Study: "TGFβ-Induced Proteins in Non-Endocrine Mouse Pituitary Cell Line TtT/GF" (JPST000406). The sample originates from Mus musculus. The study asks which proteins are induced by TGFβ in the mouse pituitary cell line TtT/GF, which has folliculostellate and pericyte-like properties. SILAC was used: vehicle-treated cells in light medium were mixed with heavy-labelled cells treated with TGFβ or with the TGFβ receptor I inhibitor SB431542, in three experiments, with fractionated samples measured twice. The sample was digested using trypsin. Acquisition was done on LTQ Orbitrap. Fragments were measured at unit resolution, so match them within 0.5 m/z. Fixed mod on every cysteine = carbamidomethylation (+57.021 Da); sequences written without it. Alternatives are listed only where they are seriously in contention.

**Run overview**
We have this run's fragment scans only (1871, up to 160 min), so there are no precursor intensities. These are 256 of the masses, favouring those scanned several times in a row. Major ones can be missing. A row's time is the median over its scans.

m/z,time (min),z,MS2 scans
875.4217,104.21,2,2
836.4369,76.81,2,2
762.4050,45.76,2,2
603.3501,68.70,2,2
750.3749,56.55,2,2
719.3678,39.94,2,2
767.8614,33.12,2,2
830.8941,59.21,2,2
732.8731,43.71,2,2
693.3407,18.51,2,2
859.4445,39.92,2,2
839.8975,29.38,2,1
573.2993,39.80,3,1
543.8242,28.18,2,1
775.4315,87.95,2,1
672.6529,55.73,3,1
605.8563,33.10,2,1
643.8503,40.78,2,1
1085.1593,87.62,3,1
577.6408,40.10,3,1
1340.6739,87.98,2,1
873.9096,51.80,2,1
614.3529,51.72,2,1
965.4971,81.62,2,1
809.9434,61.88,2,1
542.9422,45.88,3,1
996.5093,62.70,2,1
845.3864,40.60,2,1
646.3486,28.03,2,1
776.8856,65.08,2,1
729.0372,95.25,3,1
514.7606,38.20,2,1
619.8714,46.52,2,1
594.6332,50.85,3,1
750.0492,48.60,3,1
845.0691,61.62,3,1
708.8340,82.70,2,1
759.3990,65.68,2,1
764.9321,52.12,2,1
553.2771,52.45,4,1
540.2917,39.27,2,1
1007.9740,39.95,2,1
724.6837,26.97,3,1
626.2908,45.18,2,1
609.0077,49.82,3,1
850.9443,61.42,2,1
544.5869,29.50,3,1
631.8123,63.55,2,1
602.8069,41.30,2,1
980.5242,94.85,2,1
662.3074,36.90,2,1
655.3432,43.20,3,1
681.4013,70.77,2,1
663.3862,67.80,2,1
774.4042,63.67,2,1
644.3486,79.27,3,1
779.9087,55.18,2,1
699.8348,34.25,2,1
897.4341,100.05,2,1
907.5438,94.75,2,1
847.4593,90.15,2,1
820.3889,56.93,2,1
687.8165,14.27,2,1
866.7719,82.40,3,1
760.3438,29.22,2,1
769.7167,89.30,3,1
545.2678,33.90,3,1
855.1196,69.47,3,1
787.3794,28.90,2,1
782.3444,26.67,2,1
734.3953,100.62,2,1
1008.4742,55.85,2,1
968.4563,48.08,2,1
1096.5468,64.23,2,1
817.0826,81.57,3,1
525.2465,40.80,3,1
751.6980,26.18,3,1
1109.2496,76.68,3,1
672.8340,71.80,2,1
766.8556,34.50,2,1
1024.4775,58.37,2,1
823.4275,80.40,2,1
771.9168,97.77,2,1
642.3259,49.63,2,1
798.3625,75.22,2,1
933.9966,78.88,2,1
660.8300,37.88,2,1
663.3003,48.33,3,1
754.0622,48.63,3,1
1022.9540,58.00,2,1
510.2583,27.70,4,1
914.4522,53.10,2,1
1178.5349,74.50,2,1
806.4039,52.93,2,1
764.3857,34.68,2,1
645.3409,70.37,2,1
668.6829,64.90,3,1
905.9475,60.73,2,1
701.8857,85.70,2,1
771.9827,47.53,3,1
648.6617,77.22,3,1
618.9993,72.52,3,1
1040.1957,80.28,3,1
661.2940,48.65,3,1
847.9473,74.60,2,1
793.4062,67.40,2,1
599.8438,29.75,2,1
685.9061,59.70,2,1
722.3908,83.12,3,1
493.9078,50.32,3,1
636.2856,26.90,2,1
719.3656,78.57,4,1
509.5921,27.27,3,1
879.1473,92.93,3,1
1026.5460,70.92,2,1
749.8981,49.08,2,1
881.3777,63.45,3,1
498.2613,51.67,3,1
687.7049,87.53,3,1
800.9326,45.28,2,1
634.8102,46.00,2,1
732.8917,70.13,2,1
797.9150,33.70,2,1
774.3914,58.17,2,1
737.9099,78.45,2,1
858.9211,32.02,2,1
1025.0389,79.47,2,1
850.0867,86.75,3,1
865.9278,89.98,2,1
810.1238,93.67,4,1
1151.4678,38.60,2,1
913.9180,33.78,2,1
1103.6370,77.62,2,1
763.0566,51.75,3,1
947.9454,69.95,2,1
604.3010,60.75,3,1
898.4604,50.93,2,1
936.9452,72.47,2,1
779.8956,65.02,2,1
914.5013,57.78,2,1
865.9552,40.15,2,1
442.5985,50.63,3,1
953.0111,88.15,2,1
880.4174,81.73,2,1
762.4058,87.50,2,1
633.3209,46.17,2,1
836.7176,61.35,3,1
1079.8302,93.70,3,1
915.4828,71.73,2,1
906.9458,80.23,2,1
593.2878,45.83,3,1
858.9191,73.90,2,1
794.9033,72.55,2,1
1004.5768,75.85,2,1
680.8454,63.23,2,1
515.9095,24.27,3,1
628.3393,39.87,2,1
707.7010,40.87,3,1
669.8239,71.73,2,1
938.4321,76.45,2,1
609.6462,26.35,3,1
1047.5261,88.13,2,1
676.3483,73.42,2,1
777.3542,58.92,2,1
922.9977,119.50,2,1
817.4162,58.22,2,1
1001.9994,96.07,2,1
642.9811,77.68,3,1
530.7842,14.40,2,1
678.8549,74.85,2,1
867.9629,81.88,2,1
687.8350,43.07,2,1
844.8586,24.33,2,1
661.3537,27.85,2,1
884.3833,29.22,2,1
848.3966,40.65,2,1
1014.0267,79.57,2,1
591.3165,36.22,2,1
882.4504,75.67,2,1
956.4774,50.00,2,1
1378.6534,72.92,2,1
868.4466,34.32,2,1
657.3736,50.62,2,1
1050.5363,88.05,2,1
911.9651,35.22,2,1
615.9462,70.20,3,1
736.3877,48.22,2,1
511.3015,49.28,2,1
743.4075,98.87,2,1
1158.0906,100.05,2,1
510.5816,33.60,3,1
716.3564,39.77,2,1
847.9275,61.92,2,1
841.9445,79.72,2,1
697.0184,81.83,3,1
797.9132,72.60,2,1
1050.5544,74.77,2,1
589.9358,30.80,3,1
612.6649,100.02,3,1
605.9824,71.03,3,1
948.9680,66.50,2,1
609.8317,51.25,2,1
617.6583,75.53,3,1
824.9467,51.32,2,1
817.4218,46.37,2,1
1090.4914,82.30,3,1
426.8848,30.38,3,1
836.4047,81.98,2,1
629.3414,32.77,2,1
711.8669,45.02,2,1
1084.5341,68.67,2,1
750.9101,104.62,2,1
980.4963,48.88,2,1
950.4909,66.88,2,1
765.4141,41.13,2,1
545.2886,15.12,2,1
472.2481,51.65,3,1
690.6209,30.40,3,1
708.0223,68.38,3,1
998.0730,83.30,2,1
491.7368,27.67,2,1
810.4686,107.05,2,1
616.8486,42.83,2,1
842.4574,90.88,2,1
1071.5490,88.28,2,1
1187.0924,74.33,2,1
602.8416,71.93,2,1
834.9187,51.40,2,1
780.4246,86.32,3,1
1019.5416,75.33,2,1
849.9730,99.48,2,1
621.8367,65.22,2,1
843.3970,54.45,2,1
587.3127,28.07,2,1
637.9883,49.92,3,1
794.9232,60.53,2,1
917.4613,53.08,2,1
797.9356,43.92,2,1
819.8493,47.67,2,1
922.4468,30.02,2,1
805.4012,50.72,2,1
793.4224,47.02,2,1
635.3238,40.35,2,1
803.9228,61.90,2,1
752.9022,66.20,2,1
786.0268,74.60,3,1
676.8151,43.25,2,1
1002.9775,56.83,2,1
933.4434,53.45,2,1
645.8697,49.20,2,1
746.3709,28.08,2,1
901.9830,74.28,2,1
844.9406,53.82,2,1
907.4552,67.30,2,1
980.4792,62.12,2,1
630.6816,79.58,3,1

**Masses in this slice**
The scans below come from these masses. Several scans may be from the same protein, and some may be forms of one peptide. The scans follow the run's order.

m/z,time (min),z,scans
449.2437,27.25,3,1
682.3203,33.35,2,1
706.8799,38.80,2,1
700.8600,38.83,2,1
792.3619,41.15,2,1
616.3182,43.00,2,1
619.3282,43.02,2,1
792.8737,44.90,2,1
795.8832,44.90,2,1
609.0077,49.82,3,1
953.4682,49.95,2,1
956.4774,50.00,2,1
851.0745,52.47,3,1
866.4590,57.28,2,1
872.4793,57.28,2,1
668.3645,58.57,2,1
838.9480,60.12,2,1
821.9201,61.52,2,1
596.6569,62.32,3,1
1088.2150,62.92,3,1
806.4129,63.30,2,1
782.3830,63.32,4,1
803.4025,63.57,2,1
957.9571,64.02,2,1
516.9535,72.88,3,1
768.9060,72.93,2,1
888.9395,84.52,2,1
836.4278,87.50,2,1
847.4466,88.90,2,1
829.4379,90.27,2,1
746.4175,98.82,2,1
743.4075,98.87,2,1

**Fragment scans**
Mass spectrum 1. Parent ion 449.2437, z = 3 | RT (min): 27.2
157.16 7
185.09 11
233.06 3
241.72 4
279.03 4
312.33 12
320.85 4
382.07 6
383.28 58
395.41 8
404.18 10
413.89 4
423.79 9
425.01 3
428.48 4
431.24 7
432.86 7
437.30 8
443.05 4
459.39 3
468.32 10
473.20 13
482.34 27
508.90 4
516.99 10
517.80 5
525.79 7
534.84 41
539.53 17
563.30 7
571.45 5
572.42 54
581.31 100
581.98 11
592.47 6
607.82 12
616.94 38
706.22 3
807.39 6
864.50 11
Matches:
* LAEK(+6)EETGVAMR(+6) | 99%
From: Protein-glutamine gamma-glutamyltransferase 2 (Tgm2, P21981)
Assignments: a2 (157.16), b2 (185.09), y4^2 (241.72), y2 (312.33), y6^2 (320.85), y3 (383.28), b7^2 (404.18), b8-18^2 (423.79), b4-17 (431.24), b8^2 (432.86), y4 (482.34), y9^2 (516.99), y5 (539.53), y10-18^2 (572.42), y10^2 (581.31), y11-18^2 (607.82), y11^2 (616.94), b7 (807.39), b8 (864.50)

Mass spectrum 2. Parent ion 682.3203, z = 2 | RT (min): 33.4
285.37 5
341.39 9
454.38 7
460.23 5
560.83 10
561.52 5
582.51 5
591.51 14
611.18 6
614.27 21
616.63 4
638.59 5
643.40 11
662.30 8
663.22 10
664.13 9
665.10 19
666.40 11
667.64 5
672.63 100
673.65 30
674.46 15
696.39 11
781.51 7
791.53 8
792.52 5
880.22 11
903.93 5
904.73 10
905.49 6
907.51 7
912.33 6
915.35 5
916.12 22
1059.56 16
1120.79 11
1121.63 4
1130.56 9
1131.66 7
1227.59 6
Matches:
* NESELEAHLCR(+6) | 99%
From: Cytoskeleton-associated protein 5 (Ckap5, A2AGT5)
Assignments: y2 (341.39), y3 (454.38), b4 (460.23), y9^2 (560.83), y4 (591.51), y10-18^2 (616.63), y6 (791.53), y7 (904.73), y9 (1120.79), y9 M+1 (1121.63)

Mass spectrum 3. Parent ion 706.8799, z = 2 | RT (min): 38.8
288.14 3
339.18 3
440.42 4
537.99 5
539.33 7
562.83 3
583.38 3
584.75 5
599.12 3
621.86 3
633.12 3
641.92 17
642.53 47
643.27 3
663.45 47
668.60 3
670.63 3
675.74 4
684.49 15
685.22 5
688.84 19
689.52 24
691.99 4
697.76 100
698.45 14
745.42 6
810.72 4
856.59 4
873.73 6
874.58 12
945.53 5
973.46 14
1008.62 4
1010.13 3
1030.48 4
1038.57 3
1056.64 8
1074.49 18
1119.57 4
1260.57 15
Matches:
* ELR(+6)PNEEVTWK(+6) | 99%
From: NADH dehydrogenase [ubiquinone] 1 beta subcomplex subunit 1 (Ndufb1, P0DN34)
Assignments: y2 (339.18), y3 (440.42), y4 (539.33), y10^2 (642.53), precursor-18^2 (697.76), b6 (745.42), b7-18 (856.59), b7 (874.58), a8 (945.53), b8 (973.46), y8 (1008.62), b9-18 (1056.64), b9 (1074.49), b10 (1260.57)

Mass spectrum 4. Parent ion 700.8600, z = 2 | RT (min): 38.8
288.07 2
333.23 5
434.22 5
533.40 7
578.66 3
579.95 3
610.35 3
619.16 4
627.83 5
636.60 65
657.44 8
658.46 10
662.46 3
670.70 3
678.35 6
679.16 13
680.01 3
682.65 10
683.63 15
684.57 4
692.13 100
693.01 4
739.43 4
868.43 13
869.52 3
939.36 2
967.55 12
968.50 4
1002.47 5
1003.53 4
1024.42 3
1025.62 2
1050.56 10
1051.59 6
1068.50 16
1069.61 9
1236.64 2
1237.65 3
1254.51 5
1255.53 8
Matches:
* ELRPNEEVTWK | 99%
From: NADH dehydrogenase [ubiquinone] 1 beta subcomplex subunit 1 (Ndufb1, P0DN34)
Assignments: y2 (333.23), y3 (434.22), y4 (533.40), y9^2 (579.95), b5 (610.35), y10^2 (636.60), y5 (662.46), precursor-18^2 (692.13), b6 (739.43), b7 (868.43), b7 M+1 (869.52), b8 (967.55), b8 M+1 (968.50), y8 (1002.47), y8 M+1 (1003.53), b9-18 (1050.56), b9 (1068.50), b9 M+1 (1069.61), b10-18 (1236.64), b10-17 (1237.65)

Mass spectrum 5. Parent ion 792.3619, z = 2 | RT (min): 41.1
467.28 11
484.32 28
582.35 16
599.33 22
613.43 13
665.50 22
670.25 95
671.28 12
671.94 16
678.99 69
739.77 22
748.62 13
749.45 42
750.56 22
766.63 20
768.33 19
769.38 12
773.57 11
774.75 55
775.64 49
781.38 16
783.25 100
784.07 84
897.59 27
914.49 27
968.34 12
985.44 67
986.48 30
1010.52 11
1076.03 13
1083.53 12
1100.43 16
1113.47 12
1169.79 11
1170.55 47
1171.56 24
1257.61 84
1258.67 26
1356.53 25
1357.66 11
Matches:
* INVSGQWEGECNGK(+6) | 99%
From: Adapter molecule crk (Crk, Q64010)
Assignments: y4-17 (467.28), y4 (484.32), b6-17 (582.35), b6 (599.33), y5 (613.43), y6 (670.25), y6 M+1 (671.28), y12^2 (678.99), b7-17 (768.33), b7-17 M+1 (769.38), y7-18 (781.38), precursor-18^2 (783.25), b8 (914.49), y8-17 (968.34), y8 (985.44), y8 M+1 (986.48), b10-17 (1083.53), b10 (1100.43), y9 (1113.47), y10 (1170.55), y10 M+1 (1171.56), y11 (1257.61), y11 M+1 (1258.67), y12 (1356.53), y12 M+1 (1357.66)

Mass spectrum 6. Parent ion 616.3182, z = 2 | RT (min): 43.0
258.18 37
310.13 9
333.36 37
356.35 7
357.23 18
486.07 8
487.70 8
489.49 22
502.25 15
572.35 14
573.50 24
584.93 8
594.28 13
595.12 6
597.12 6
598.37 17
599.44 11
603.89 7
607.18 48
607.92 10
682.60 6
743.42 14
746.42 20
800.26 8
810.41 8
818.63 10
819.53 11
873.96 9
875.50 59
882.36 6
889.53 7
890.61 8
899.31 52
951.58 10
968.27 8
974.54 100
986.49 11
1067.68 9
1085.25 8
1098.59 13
Matches:
* AWVEQEGVSVK | 99%
From: Annexin A8 (Anxa8, O35640)
Assignments: b2 (258.18), y3 (333.36), b3 (357.23), y5 (489.49), precursor-18^2 (607.18), b6 (743.42), y7 (746.42), b7 (800.26), y8 (875.50), b8-17 (882.36), b8 (899.31), y9 (974.54), b9 (986.49)

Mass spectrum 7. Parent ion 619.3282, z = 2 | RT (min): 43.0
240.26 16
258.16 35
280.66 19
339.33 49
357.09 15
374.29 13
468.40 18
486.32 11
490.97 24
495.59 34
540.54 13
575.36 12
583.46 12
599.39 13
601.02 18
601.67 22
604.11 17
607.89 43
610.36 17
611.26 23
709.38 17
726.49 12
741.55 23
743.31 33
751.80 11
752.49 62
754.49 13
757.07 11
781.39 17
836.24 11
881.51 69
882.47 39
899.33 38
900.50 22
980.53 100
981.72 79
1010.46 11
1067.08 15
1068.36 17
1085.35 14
Compared with scan 6, this peptide measures about 6.02 Da heavier. Recurring here: that scan's b2, b3, b6 and b8. Moved by the same mass: that scan's y3 to 339.33, y7 to 752.49, y8 to 881.51, y9 to 980.53.
Matches:
* AWVEQEGVSVK(+6) | 99%
From: Annexin A8 (Anxa8, O35640)
Assignments: b2 (258.16), y3 (339.33), b3 (357.09), b4-18 (468.40), b4 (486.32), y9^2 (490.97), precursor-18^2 (610.36), b6 (743.31), y7 (752.49), y8 (881.51), y8 M+1 (882.47), b8 (899.33), b8 M+1 (900.50), y9 (980.53), y9 M+1 (981.72)

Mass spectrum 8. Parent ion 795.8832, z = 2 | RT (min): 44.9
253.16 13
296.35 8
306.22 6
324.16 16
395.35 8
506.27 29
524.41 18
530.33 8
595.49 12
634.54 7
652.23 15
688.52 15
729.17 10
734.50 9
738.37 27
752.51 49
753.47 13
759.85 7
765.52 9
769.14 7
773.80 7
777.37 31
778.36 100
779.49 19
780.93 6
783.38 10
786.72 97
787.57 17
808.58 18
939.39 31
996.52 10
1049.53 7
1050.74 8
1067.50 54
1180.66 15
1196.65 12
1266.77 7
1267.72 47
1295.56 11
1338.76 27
Matches:
* DHASIQMNVAEVDR(+6) | 99%
From: Small ribosomal subunit protein eS21 (Rps21, Q9CQR2)
Assignments: b2 (253.16), b3-18 (306.22), b3 (324.16), y3 (395.35), b5-18 or y4-18 (506.27), y4 or b5 (524.41), y5 (595.49), b6 (652.23), y13^2 (738.37), b7-18 (765.52), b7 (783.38), precursor-18^2 (786.72), y7 (808.58), y8 (939.39), b9 (996.52), y9 (1067.50), y10 (1180.66), b11 (1196.65), y11 (1267.72), b12 (1295.56), y12 (1338.76)

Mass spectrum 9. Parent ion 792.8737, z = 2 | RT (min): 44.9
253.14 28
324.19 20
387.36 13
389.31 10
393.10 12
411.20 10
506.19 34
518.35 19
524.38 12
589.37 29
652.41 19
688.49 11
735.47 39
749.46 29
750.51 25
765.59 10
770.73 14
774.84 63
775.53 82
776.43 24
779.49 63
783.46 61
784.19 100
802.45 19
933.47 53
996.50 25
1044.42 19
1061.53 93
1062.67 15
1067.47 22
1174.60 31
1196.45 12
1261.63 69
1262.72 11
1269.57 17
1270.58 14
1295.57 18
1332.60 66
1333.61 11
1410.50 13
Relative to scan 8, the neutral mass is about 6.02 Da lighter. Shared peaks include that scan's b2, b3, b6, b7, b9, b11 and b12. Moved by the same mass: that scan's y3 to 389.31, y5 to 589.37, y7 to 802.45, y8 to 933.47, y9 to 1061.53.
Matches:
* DHASIQMNVAEVDR | 99%
From: Small ribosomal subunit protein eS21 (Rps21, Q9CQR2)
Assignments: b2 (253.14), b3 (324.19), y3 (389.31), b4-18 (393.10), b4 (411.20), b5-18 (506.19), y4 (518.35), b5 (524.38), y5 (589.37), b6 (652.41), y6 (688.49), y13^2 (735.47), b7 (783.46), precursor-18^2 (784.19), y7 (802.45), y8 (933.47), b9 (996.50), y9-17 (1044.42), y9 (1061.53), y9 M+1 (1062.67), b10 (1067.47), y10 (1174.60), b11 (1196.45), y11 (1261.63), y11 M+1 (1262.72), b12 (1295.57), y12 (1332.60), y12 M+1 (1333.61)

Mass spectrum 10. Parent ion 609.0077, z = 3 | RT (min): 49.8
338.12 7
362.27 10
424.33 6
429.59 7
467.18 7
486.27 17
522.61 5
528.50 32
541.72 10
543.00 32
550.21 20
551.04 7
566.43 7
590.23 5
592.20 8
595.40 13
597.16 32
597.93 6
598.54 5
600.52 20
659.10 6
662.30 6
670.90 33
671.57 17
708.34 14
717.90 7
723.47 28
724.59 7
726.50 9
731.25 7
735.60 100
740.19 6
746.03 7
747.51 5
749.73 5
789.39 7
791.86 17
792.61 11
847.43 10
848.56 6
Matches:
* ELIEQLQNK(+6)PSDLGTK(+6) | 99%
From: Stress-induced-phosphoprotein 1 (Stip1, Q60864)
Assignments: b3-18 (338.12), y7^2 (362.27), y4 (424.33), b4-18 (467.18), y9^2 (486.27), y14^3 (528.50), b9-18^2 (543.00), y10^2 (550.21), b5-18 (595.40), b10^2 (600.52), y12^2 (670.90), b6-18 (708.34), y7 (723.47), y7 M+1 (724.59), b6 (726.50), y13^2 (735.60), y14^2 (791.86)

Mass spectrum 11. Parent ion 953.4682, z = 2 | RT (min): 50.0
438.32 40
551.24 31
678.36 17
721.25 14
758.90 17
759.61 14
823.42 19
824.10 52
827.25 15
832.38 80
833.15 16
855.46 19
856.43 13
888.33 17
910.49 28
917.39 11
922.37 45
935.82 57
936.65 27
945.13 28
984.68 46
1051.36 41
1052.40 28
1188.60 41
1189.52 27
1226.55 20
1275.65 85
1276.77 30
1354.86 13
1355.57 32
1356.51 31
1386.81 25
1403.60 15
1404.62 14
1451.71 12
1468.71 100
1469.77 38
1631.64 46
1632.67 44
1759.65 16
Matches:
* IEFLQSHENQEIYQK | 99%
From: Importin subunit alpha-5 (Kpna1, Q60960) (or a close relative)
Assignments: y3 (438.32), y4 (551.24), b11^2 (678.36), y12^2 (758.90), y13-18^2 (823.42), y13^2 (832.38), b7 (855.46), b7 M+1 (856.43), y7 (922.37), b8 (984.68), y8 (1051.36), y8 M+1 (1052.40), y9 (1188.60), y9 M+1 (1189.52), b10 (1226.55), y10 (1275.65), y10 M+1 (1276.77), b11 (1355.57), b11 M+1 (1356.51), y11 (1403.60), y11 M+1 (1404.62), b12-17 (1451.71), b12 (1468.71), b12 M+1 (1469.77), b13 (1631.64), b13 M+1 (1632.67), b14 (1759.65)

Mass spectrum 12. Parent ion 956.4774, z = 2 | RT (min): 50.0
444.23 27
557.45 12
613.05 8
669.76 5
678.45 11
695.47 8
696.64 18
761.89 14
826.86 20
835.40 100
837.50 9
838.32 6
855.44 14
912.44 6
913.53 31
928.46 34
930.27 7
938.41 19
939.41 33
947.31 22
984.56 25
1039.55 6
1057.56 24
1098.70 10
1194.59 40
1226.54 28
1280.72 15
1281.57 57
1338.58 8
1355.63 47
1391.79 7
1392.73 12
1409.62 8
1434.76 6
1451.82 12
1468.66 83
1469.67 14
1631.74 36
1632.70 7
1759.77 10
Compared with scan 11, the neutral mass is about 6.02 Da heavier. Recurring here: scan 11's b7, b8, b10, b11, b11^2, b12, b13 and b14. Moved by the same mass: scan 11's y3 to 444.23, y4 to 557.45, y7 to 928.46, y8 to 1057.56, y9 to 1194.59.
Matches:
* IEFLQSHENQEIYQK(+6) | 99%
From: Importin subunit alpha-5 (Kpna1, Q60960) (or a close relative)
Assignments: y3 (444.23), y4 (557.45), b11^2 (678.45), y12^2 (761.89), y13^2 (835.40), b7-18 (837.50), b7 (855.44), y7 (928.46), precursor-18^2 (947.31), b8 (984.56), y8-18 (1039.55), y8 (1057.56), b9 (1098.70), y9 (1194.59), b10 (1226.54), y10 (1281.57), b11-17 (1338.58), b11 (1355.63), y11-18 (1391.79), y11-17 (1392.73), y11 (1409.62), b12-17 (1451.82), b12 (1468.66), b12 M+1 (1469.67), b13 (1631.74), b13 M+1 (1632.70), b14 (1759.77)

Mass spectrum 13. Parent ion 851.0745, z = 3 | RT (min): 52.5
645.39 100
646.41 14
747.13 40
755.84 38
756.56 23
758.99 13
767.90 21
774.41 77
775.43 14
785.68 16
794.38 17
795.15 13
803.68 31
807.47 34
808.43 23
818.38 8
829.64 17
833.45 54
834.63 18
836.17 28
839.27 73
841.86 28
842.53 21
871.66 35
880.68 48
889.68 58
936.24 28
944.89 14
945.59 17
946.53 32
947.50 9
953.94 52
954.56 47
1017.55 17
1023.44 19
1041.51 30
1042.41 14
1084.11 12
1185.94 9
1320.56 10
Matches:
* ETAAAHQASSSPPIDAATAEPYGFR(+6) | 90%
From: Microtubule-associated protein 1B (Map1b, P14873)
Assignments: y5 (645.39), y5 M+1 (646.41), y14^2 (755.84), b16-18^2 (758.99), b16^2 (767.90), y6 (774.41), y6 M+1 (775.43), b17-18^2 (794.38), b17^2 (803.68), b19-18^2 (880.68), b19^2 (889.68), y8 (946.53), y8 M+1 (947.50), b20^2 (953.94), y9 (1017.55), b11-18 (1023.44), b11 (1041.51), b11 M+1 (1042.41), b22^2 (1084.11)

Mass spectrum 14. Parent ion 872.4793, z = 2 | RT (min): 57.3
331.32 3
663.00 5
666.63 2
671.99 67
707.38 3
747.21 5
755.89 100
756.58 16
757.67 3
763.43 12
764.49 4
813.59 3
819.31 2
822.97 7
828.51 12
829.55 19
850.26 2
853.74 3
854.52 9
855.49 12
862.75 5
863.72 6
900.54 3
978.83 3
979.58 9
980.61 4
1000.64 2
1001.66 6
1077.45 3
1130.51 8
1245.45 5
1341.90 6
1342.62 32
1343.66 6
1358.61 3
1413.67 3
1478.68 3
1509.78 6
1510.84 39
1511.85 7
Matches:
* VK(+6)PAPDETSFSEALLK(+6) | 99%
From: Interleukin enhancer-binding factor 2 (Ilf2, Q9CXY6)
Assignments: b3 (331.32), y12^2 (671.99), y13^2 (707.38), y14^2 (755.89), y7 (813.59), y15^2 (822.97), y8 (900.54), y9 (1001.66), y10 (1130.51), y11 (1245.45), y12 (1342.62), y12 M+1 (1343.66), y13 (1413.67), b14 (1478.68), y14 (1510.84), y14 M+1 (1511.85)

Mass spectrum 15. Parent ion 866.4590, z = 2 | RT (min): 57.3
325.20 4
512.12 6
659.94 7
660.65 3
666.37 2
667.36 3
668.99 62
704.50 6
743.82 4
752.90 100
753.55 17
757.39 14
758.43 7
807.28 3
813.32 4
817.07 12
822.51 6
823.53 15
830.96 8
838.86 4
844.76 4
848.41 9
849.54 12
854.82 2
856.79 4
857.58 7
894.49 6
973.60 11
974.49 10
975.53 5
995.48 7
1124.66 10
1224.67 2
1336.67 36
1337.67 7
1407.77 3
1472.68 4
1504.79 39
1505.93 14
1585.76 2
Matches:
* VKPAPDETSFSEALLK | 99%
From: Interleukin enhancer-binding factor 2 (Ilf2, Q9CXY6)
Assignments: b3 (325.20), y12-18^2 (659.94), y12^2 (668.99), y13^2 (704.50), y14^2 (752.90), y15^2 (817.07), precursor-18^2 (857.58), y8 (894.49), y9 (995.48), y10 (1124.66), y12 (1336.67), y12 M+1 (1337.67), y13 (1407.77), b14 (1472.68), y14 (1504.79), y14 M+1 (1505.93), b15 (1585.76)

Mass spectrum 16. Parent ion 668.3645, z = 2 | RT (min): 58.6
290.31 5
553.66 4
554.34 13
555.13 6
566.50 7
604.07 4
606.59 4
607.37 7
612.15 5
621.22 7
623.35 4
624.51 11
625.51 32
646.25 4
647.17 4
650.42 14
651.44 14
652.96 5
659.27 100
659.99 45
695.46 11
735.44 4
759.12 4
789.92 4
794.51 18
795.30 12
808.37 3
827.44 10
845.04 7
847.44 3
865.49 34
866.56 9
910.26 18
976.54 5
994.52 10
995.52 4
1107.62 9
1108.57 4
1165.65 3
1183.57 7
Matches:
* EVLEGLEYLHK(+6) | 99%
From: Serine/threonine-protein kinase OSR1 (Oxsr1, Q6P9R2)
Assignments: y2 (290.31), y9^2 (554.34), y4 (566.50), y10^2 (604.07), b6-18 (623.35), precursor-18^2 (659.27), y5 (695.46), y6 (808.37), y7-18 (847.44), y7 (865.49), y7 M+1 (866.56), y8-18 (976.54), y8 (994.52), y8 M+1 (995.52), y9 (1107.62), y9 M+1 (1108.57), b10-18 (1165.65), b10 (1183.57)

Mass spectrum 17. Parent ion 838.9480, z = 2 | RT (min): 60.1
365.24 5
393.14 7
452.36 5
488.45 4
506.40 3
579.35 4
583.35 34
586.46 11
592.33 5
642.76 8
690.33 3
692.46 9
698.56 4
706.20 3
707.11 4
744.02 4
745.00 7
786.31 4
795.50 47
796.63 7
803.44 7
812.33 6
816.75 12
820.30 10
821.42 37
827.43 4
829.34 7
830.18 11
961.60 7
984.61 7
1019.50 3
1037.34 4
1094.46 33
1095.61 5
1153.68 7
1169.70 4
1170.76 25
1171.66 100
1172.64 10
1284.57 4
Matches:
* STGFIPIK(+6)EDFGPEK(+6) | 99%
From: Microtubule-associated protein 1B (Map1b, P14873)
Assignments: a4 (365.24), b4 (393.14), b5-18 (488.45), b5 (506.40), y5 (583.35), y10^2 (586.46), y11^2 (642.76), y13^2 (745.00), y14^2 (795.50), y7 (827.43), precursor-18^2 (830.18), b10 (1094.46), b10 M+1 (1095.61), y10-18 (1153.68), y10 (1171.66), y10 M+1 (1172.64), y11 (1284.57)

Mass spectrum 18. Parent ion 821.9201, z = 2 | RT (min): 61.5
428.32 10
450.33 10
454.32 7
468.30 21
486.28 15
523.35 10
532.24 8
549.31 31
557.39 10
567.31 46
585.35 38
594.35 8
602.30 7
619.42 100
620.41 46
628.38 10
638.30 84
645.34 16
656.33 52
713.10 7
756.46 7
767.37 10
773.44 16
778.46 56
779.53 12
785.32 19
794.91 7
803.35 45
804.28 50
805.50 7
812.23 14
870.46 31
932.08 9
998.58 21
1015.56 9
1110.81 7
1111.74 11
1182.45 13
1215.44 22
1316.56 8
Matches:
* AFLEALQNQAETSSK(+6) | 99%
From: Heat shock protein 75 kDa, mitochondrial (Trap1, Q9CQN1)
Assignments: y4 (428.32), b5 (532.24), y5 (557.39), y6 (628.38), b6 (645.34), y12^2 (656.33), y13^2 (713.10), b7 (773.44), y8 (870.46), y9 (998.58), b9 (1015.56), y10 (1111.74), y11 (1182.45), b11 (1215.44), b12 (1316.56)

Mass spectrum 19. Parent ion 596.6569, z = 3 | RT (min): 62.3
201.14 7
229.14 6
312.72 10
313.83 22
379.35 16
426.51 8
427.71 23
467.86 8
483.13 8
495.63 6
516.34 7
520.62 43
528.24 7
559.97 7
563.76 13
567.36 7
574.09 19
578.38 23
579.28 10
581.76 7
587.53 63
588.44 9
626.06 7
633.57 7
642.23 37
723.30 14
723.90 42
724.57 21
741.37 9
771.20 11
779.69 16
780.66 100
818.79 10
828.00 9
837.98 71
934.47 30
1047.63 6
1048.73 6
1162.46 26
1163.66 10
Matches:
* IDIYHYELDIK(+6)PEK(+6) | 99%
From: Protein argonaute-2 (Ago2, Q8CJG0)
Assignments: a2 (201.14), b2 (229.14), y5^2 (313.83), y3 (379.35), y7^2 (427.71), b7^2 (467.86), y12^3 (520.62), y9^2 (574.09), b9^2 (581.76), b5 or y10^2 (642.23), y11^2 (723.90), y6 (741.37), y12^2 (780.66), b13^2 (818.79), y13^2 (837.98), b7 (934.47), b8 (1047.63), b9 (1162.46)

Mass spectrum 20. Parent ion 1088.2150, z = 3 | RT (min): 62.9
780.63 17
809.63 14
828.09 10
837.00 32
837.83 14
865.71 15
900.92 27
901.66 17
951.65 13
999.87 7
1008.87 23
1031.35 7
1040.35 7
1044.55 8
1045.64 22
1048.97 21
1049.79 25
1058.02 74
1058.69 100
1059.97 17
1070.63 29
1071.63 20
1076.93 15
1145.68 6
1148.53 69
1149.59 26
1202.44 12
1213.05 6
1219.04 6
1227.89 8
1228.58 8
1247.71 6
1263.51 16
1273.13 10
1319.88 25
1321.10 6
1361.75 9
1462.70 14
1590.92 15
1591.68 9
Matches:
* HTHVQDGEAGGITQQIGATNVPLEAINEQTK(+6) | 90%
From: Eukaryotic translation initiation factor 5B (Eif5b, Q05D44)
Assignments: b15^2 (780.63), y7 (809.63), b16-18^2 (828.09), b16^2 (837.00), b17^2 (865.71), b18^2 (900.92), b19^2 (951.65), b20^2 or y29^3 (1008.87), y19^2 (1031.35), b21-18^2 (1048.97), b21^2 (1058.02), y10 (1148.53), y10 M+1 (1149.59), b12 (1202.44), b24^2 (1227.89), y11 (1247.71), b25^2 (1263.51), y25^2 (1273.13), b26^2 (1319.88), y12 (1361.75), y13 (1462.70), y15 (1590.92)

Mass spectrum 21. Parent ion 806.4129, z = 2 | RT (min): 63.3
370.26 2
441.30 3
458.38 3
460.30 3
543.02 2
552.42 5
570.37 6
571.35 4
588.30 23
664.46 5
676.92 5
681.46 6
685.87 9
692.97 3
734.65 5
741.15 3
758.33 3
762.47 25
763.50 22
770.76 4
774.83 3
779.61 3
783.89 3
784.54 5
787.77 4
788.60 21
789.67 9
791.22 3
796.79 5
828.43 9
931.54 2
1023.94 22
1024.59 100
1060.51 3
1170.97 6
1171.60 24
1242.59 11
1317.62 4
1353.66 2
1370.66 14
Matches:
* IQQAFPVFEGAEGGR(+6) | 99%
From: IgE-binding protein (Iap, P03975)
Assignments: b3 (370.26), b4 (441.30), y6 (552.42), b5-18 (570.37), b5 (588.30), y7-17 (664.46), y7 (681.46), y13^2 (685.87), b7 (784.54), y8 (828.43), b8 (931.54), y10 (1024.59), b9 (1060.51), y11 (1171.60), y12 (1242.59), b12 (1317.62), y13-17 (1353.66), y13 (1370.66)

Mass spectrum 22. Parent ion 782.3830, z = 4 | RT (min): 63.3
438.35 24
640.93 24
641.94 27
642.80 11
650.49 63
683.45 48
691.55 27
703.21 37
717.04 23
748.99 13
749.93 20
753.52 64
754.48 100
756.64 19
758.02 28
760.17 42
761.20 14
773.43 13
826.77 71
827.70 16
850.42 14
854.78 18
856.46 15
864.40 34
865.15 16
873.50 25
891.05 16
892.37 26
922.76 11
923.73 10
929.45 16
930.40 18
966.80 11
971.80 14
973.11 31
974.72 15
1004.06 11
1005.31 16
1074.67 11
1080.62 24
Matches:
* IPEINSSDMSAHVTSPSGHVTEAEIVPMGK(+6) | 99%
From: Filamin-B (Flnb, Q80X90)
Assignments: y4 (438.35), b12^2 (641.94), y6 (650.49), b20^3 (683.45), b13^2 (691.55), b21^3 (717.04), y22^3 (758.02), b22^3 (760.17), b24^3 (826.77), y8 (850.42), b8 (856.46), b25^3 (864.40), y17^2 (873.50), y26^3 (892.37), y28^3 (973.11), b19^2 (974.72), b10 or b21^2 (1074.67), y10 (1080.62)

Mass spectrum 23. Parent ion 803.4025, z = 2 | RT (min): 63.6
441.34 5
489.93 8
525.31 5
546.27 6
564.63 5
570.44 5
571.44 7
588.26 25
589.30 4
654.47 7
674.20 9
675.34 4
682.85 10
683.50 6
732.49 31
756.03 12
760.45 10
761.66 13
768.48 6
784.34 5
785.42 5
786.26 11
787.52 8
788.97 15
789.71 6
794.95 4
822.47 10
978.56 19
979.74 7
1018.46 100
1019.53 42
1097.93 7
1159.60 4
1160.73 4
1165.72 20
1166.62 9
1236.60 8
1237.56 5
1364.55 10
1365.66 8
Against scan 21, this peptide measures about 6.02 Da lighter. The peaks in common include scan 21's b4, b5 and b7. Shifted by that mass: scan 21's y6 to 546.27, y8 to 822.47, y10 to 1018.46, y11 to 1165.72, y12 to 1236.60.
Matches:
* IQQAFPVFEGAEGGR | 99%
From: IgE-binding protein (Iap, P03975)
Assignments: b4 (441.34), y6 (546.27), b5-18 (570.44), b5-17 (571.44), b5 (588.26), b5 M+1 (589.30), y13^2 (682.85), b7 (784.34), y8 (822.47), y10 (1018.46), y10 M+1 (1019.53), y11 (1165.72), y11 M+1 (1166.62), y12 (1236.60), y12 M+1 (1237.56), y13 (1364.55), y13 M+1 (1365.66)

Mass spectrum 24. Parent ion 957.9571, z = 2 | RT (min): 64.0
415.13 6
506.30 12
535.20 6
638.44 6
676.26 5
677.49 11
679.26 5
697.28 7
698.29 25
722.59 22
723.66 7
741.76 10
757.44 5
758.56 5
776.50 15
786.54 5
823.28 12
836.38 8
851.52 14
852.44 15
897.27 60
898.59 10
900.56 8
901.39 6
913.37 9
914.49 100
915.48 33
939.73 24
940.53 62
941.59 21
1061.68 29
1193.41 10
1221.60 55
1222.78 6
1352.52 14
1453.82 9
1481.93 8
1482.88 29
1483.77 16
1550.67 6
Matches:
* FSVQTMCPIEGEGNIAR(+6) | 90%
From: Aminoacyl tRNA synthase complex-interacting multifunctional protein 2 (Aimp2, Q8R010)
Assignments: a5 (535.20), b6-18 (676.26), y7 (722.59), y7 M+1 (723.66), b7-18 (836.38), y8 (851.52), y10 (1061.68), b10 (1193.41), y11 (1221.60), y11 M+1 (1222.78), y12 (1352.52), y13 (1453.82), b14 (1550.67)

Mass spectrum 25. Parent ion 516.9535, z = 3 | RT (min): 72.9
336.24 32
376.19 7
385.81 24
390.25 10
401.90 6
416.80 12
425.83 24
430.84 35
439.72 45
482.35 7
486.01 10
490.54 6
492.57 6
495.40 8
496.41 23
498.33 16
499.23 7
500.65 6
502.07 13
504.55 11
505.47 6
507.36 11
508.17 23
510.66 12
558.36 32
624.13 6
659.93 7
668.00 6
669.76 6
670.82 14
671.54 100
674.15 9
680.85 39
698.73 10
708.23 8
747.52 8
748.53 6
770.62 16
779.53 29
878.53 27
Matches:
* GMLR(+6)EDAVLEYLK(+6) | 99%
From: Moesin (Msn, P26041)
Assignments: y5^2 (336.24), y6^2 (385.81), b7^2 (390.25), y10^3 (416.80), b8-18^2 (430.84), b8^2 (439.72), b9^2 (496.41), y12^3 (498.33), y4 (558.36), y5 (671.54), y11^2 (680.85), y6 (770.62), b7 (779.53), b8 (878.53)

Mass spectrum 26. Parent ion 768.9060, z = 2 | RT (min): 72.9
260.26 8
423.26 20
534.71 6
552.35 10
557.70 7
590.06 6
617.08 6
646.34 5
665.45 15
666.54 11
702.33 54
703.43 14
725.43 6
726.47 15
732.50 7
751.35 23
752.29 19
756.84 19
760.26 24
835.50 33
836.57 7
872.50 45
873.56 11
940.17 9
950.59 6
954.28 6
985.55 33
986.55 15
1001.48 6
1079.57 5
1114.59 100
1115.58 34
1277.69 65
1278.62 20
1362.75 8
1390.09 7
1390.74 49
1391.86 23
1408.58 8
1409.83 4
Matches:
* GMLREDAVLEYLK | 99%
From: Moesin (Msn, P26041)
Assignments: y2 (260.26), y3 (423.26), y4 (552.35), y5 (665.45), b6 (702.33), b6 M+1 (703.43), precursor-18^2 (760.26), y7 (835.50), y7 M+1 (836.57), b8 (872.50), b8 M+1 (873.56), y8 (950.59), b9 (985.55), b9 M+1 (986.55), y9 (1079.57), b10 (1114.59), b10 M+1 (1115.58), b11 (1277.69), b11 M+1 (1278.62), a12 (1362.75), b12 (1390.74), b12 M+1 (1391.86)

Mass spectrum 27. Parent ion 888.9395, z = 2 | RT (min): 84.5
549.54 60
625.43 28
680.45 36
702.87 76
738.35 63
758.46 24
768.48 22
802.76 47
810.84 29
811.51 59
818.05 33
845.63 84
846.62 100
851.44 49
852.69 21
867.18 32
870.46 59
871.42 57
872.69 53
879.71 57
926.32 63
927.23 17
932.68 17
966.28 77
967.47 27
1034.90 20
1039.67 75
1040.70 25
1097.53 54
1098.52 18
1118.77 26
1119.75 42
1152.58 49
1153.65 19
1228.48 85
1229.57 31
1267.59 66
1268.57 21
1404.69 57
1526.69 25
Matches:
* AAVMHDILDMMPEGIK(+6) | 99%
From: Pre-mRNA-processing-splicing factor 8 (Prpf8, Q99PV0)
Assignments: y5 or b10^2 (549.54), b6 or y11-18^2 (625.43), y6 (680.45), y12^2 (702.87), b7 (738.35), y13^2 (768.48), y7 (811.51), y14^2 (818.05), b8 (851.44), precursor-18^2 (879.71), y8 (926.32), y8 M+1 (927.23), b9 (966.28), b9 M+1 (967.47), y9 (1039.67), y9 M+1 (1040.70), b10 (1097.53), b10 M+1 (1098.52), y10 (1152.58), y10 M+1 (1153.65), b11 (1228.48), b11 M+1 (1229.57), y11 (1267.59), y11 M+1 (1268.57), y12 (1404.69)

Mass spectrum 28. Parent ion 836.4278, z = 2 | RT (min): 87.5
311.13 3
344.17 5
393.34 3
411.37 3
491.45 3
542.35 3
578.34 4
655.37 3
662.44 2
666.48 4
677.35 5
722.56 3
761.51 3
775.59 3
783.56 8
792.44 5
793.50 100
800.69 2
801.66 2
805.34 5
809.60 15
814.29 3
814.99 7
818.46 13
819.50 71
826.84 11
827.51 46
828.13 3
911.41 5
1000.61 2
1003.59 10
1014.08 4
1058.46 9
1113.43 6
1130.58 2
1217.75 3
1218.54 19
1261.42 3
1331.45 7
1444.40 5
Matches:
* QVLLCFQQLMEEK(+6) | 99%
From: Thymidylate kinase (Dtymk, P97930)
Assignments: y3 (411.37), y4 (542.35), y5 (655.37), y10^2 (666.48), b6 (761.51), precursor-18^2 (827.51), y7 (911.41), b8-17 (1000.61), y8 (1058.46), b9-17 (1113.43), b9 (1130.58), y9 (1218.54), b10 (1261.42), y10 (1331.45)

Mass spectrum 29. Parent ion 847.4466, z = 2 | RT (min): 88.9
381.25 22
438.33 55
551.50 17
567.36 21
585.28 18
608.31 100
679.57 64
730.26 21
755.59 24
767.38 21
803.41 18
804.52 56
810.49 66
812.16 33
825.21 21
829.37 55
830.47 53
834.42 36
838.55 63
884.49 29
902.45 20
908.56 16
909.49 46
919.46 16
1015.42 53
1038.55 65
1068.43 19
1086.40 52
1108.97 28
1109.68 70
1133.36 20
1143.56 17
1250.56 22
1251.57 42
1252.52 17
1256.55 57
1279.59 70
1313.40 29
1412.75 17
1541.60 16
Matches:
* SGAAQGLAEVMAGLGVEK(+6) | 99%
From: Stalled ribosome sensor GCN1 (Gcn1, E9PVA8)
Assignments: y3 (381.25), y4 (438.33), y5 (551.50), b7-18 (567.36), b7 (585.28), y6 (608.31), y7 (679.57), b9-18 (767.38), y8 (810.49), precursor-18^2 (838.55), b10 (884.49), y9 (909.49), b11 (1015.42), y10 (1038.55), b12-18 (1068.43), b12 (1086.40), y11 (1109.68), b13 (1143.56), b14 (1256.55), y13 (1279.59), b15 (1313.40), b16 (1412.75), b17 (1541.60)

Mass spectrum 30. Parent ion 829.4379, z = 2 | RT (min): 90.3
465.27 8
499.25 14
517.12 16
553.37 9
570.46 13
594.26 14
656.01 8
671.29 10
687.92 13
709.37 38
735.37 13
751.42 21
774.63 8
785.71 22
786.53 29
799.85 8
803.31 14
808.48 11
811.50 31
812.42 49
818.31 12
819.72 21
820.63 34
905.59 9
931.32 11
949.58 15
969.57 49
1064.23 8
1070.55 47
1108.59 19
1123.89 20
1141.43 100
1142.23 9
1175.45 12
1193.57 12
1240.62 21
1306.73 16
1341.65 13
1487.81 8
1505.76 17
Matches:
* TSQTVATFLDELAQK(+6) | 99%
From: Thimet oligopeptidase (Thop1, Q8C1A5)
Assignments: y4 (465.27), b5-18 (499.25), b5 (517.12), y5 (594.26), b7-18 or y12^2 (671.29), y6 (709.37), y13^2 (735.37), b8-18 (818.31), precursor-18^2 (820.63), b9-18 (931.32), b9 (949.58), y8 (969.57), y9 (1070.55), y10 (1141.43), b11-18 (1175.45), b11 (1193.57), y11 (1240.62), b12 (1306.73), y12 (1341.65), b14-18 (1487.81), b14 (1505.76)

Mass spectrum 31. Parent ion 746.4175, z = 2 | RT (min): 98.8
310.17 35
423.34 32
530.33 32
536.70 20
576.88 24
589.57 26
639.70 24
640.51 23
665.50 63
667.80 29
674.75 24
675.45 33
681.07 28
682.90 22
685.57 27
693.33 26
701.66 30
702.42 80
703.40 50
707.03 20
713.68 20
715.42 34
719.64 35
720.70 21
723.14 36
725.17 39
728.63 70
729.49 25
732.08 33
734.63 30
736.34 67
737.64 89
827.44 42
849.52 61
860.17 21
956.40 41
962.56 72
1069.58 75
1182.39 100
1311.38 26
Matches:
* AACGAVLLAELLER(+6) | 99%
From: Solute carrier family 15 member 4 (Slc15a4, Q91W98)
Assignments: y2 (310.17), y3 (423.34), b6 (530.33), y5 (665.50), y12^2 (675.45), y6 (736.34), precursor-18^2 (737.64), b9 (827.44), y7 (849.52), b10 (956.40), y8 (962.56), b11 (1069.58)

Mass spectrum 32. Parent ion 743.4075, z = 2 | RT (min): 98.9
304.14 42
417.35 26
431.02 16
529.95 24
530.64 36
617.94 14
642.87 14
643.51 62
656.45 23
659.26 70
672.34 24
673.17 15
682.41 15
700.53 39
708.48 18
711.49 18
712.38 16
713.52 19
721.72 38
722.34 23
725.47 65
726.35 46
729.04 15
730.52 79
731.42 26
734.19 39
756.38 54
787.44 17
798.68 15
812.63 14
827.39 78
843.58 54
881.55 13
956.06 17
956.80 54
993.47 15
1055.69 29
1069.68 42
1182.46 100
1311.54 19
Relative to scan 31, the neutral mass is about 6.02 Da lighter. Shared peaks include scan 31's b9 and b11. Moved by the same mass: scan 31's y2 to 304.14, y3 to 417.35, y5 to 659.26, y6 to 730.52, y7 to 843.58.
Matches:
* AACGAVLLAELLER | 99%
From: Solute carrier family 15 member 4 (Slc15a4, Q91W98)
Assignments: y2 (304.14), y3 (417.35), b5 (431.02), y4 (530.64), b7 (643.51), y5 (659.26), y12^2 (672.34), y6-17 (713.52), y6 (730.52), y6 M+1 (731.42), precursor-18^2 (734.19), b8 (756.38), b9 (827.39), y7 (843.58), y8 (956.80), y9 (1055.69), b11 (1069.68), b13 (1311.54)

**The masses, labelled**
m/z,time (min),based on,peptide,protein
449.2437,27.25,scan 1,LAEK(+6)EETGVAMR(+6),Tgm2
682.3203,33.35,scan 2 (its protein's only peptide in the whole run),NESELEAHLCR(+6),Ckap5 (rests on one peptide)
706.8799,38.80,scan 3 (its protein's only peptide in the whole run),ELR(+6)PNEEVTWK(+6),Ndufb1 (rests on one peptide)
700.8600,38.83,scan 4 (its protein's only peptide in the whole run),ELRPNEEVTWK,Ndufb1 (rests on one peptide)
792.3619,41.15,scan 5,INVSGQWEGECNGK(+6),Crk
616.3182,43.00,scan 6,AWVEQEGVSVK,Anxa8
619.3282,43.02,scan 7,AWVEQEGVSVK(+6),Anxa8
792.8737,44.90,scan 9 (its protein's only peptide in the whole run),DHASIQMNVAEVDR,Rps21 (rests on one peptide)
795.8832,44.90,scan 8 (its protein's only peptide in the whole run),DHASIQMNVAEVDR(+6),Rps21 (rests on one peptide)
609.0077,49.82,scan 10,ELIEQLQNK(+6)PSDLGTK(+6),Stip1
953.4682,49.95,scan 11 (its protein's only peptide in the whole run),IEFLQSHENQEIYQK,Kpna1 (or a close relative) (rests on one peptide)
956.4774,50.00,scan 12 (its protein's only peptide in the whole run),IEFLQSHENQEIYQK(+6),Kpna1 (or a close relative) (rests on one peptide)
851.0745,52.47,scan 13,ETAAAHQASSSPPIDAATAEPYGFR(+6),Map1b
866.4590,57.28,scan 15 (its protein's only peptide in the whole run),VKPAPDETSFSEALLK,Ilf2 (rests on one peptide)
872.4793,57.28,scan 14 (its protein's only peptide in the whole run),VK(+6)PAPDETSFSEALLK(+6),Ilf2 (rests on one peptide)
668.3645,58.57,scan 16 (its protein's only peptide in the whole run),EVLEGLEYLHK(+6),Oxsr1 (rests on one peptide)
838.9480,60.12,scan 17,STGFIPIK(+6)EDFGPEK(+6),Map1b
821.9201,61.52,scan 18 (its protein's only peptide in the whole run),AFLEALQNQAETSSK(+6),Trap1 (rests on one peptide)
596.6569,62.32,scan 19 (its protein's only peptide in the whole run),IDIYHYELDIK(+6)PEK(+6),Ago2 (rests on one peptide)
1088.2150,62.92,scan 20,HTHVQDGEAGGITQQIGATNVPLEAINEQTK(+6),Eif5b
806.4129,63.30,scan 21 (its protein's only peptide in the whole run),IQQAFPVFEGAEGGR(+6),Iap (rests on one peptide)
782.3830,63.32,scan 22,IPEINSSDMSAHVTSPSGHVTEAEIVPMGK(+6),Flnb
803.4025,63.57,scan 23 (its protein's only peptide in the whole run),IQQAFPVFEGAEGGR,Iap (rests on one peptide)
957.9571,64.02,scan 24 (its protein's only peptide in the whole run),FSVQTMCPIEGEGNIAR(+6),Aimp2 (rests on one peptide)
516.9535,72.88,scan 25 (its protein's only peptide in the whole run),GMLR(+6)EDAVLEYLK(+6),Msn (rests on one peptide)
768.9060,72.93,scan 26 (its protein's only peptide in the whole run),GMLREDAVLEYLK,Msn (rests on one peptide)
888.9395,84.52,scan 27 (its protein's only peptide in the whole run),AAVMHDILDMMPEGIK(+6),Prpf8 (rests on one peptide)
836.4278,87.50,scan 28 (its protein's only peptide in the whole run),QVLLCFQQLMEEK(+6),Dtymk (rests on one peptide)
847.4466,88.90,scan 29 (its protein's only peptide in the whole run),SGAAQGLAEVMAGLGVEK(+6),Gcn1 (rests on one peptide)
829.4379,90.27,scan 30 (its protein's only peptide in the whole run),TSQTVATFLDELAQK(+6),Thop1 (rests on one peptide)
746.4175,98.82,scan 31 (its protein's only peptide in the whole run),AACGAVLLAELLER(+6),Slc15a4 (rests on one peptide)
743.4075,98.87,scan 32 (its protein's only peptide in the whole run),AACGAVLLAELLER,Slc15a4 (rests on one peptide)

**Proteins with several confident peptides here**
- Scans 13 and 17: 2 peptides of Microtubule-associated protein 1B (Map1b, P14873). These scans cover residues 1457-1471 and 1805-1829 of its 2464 residues.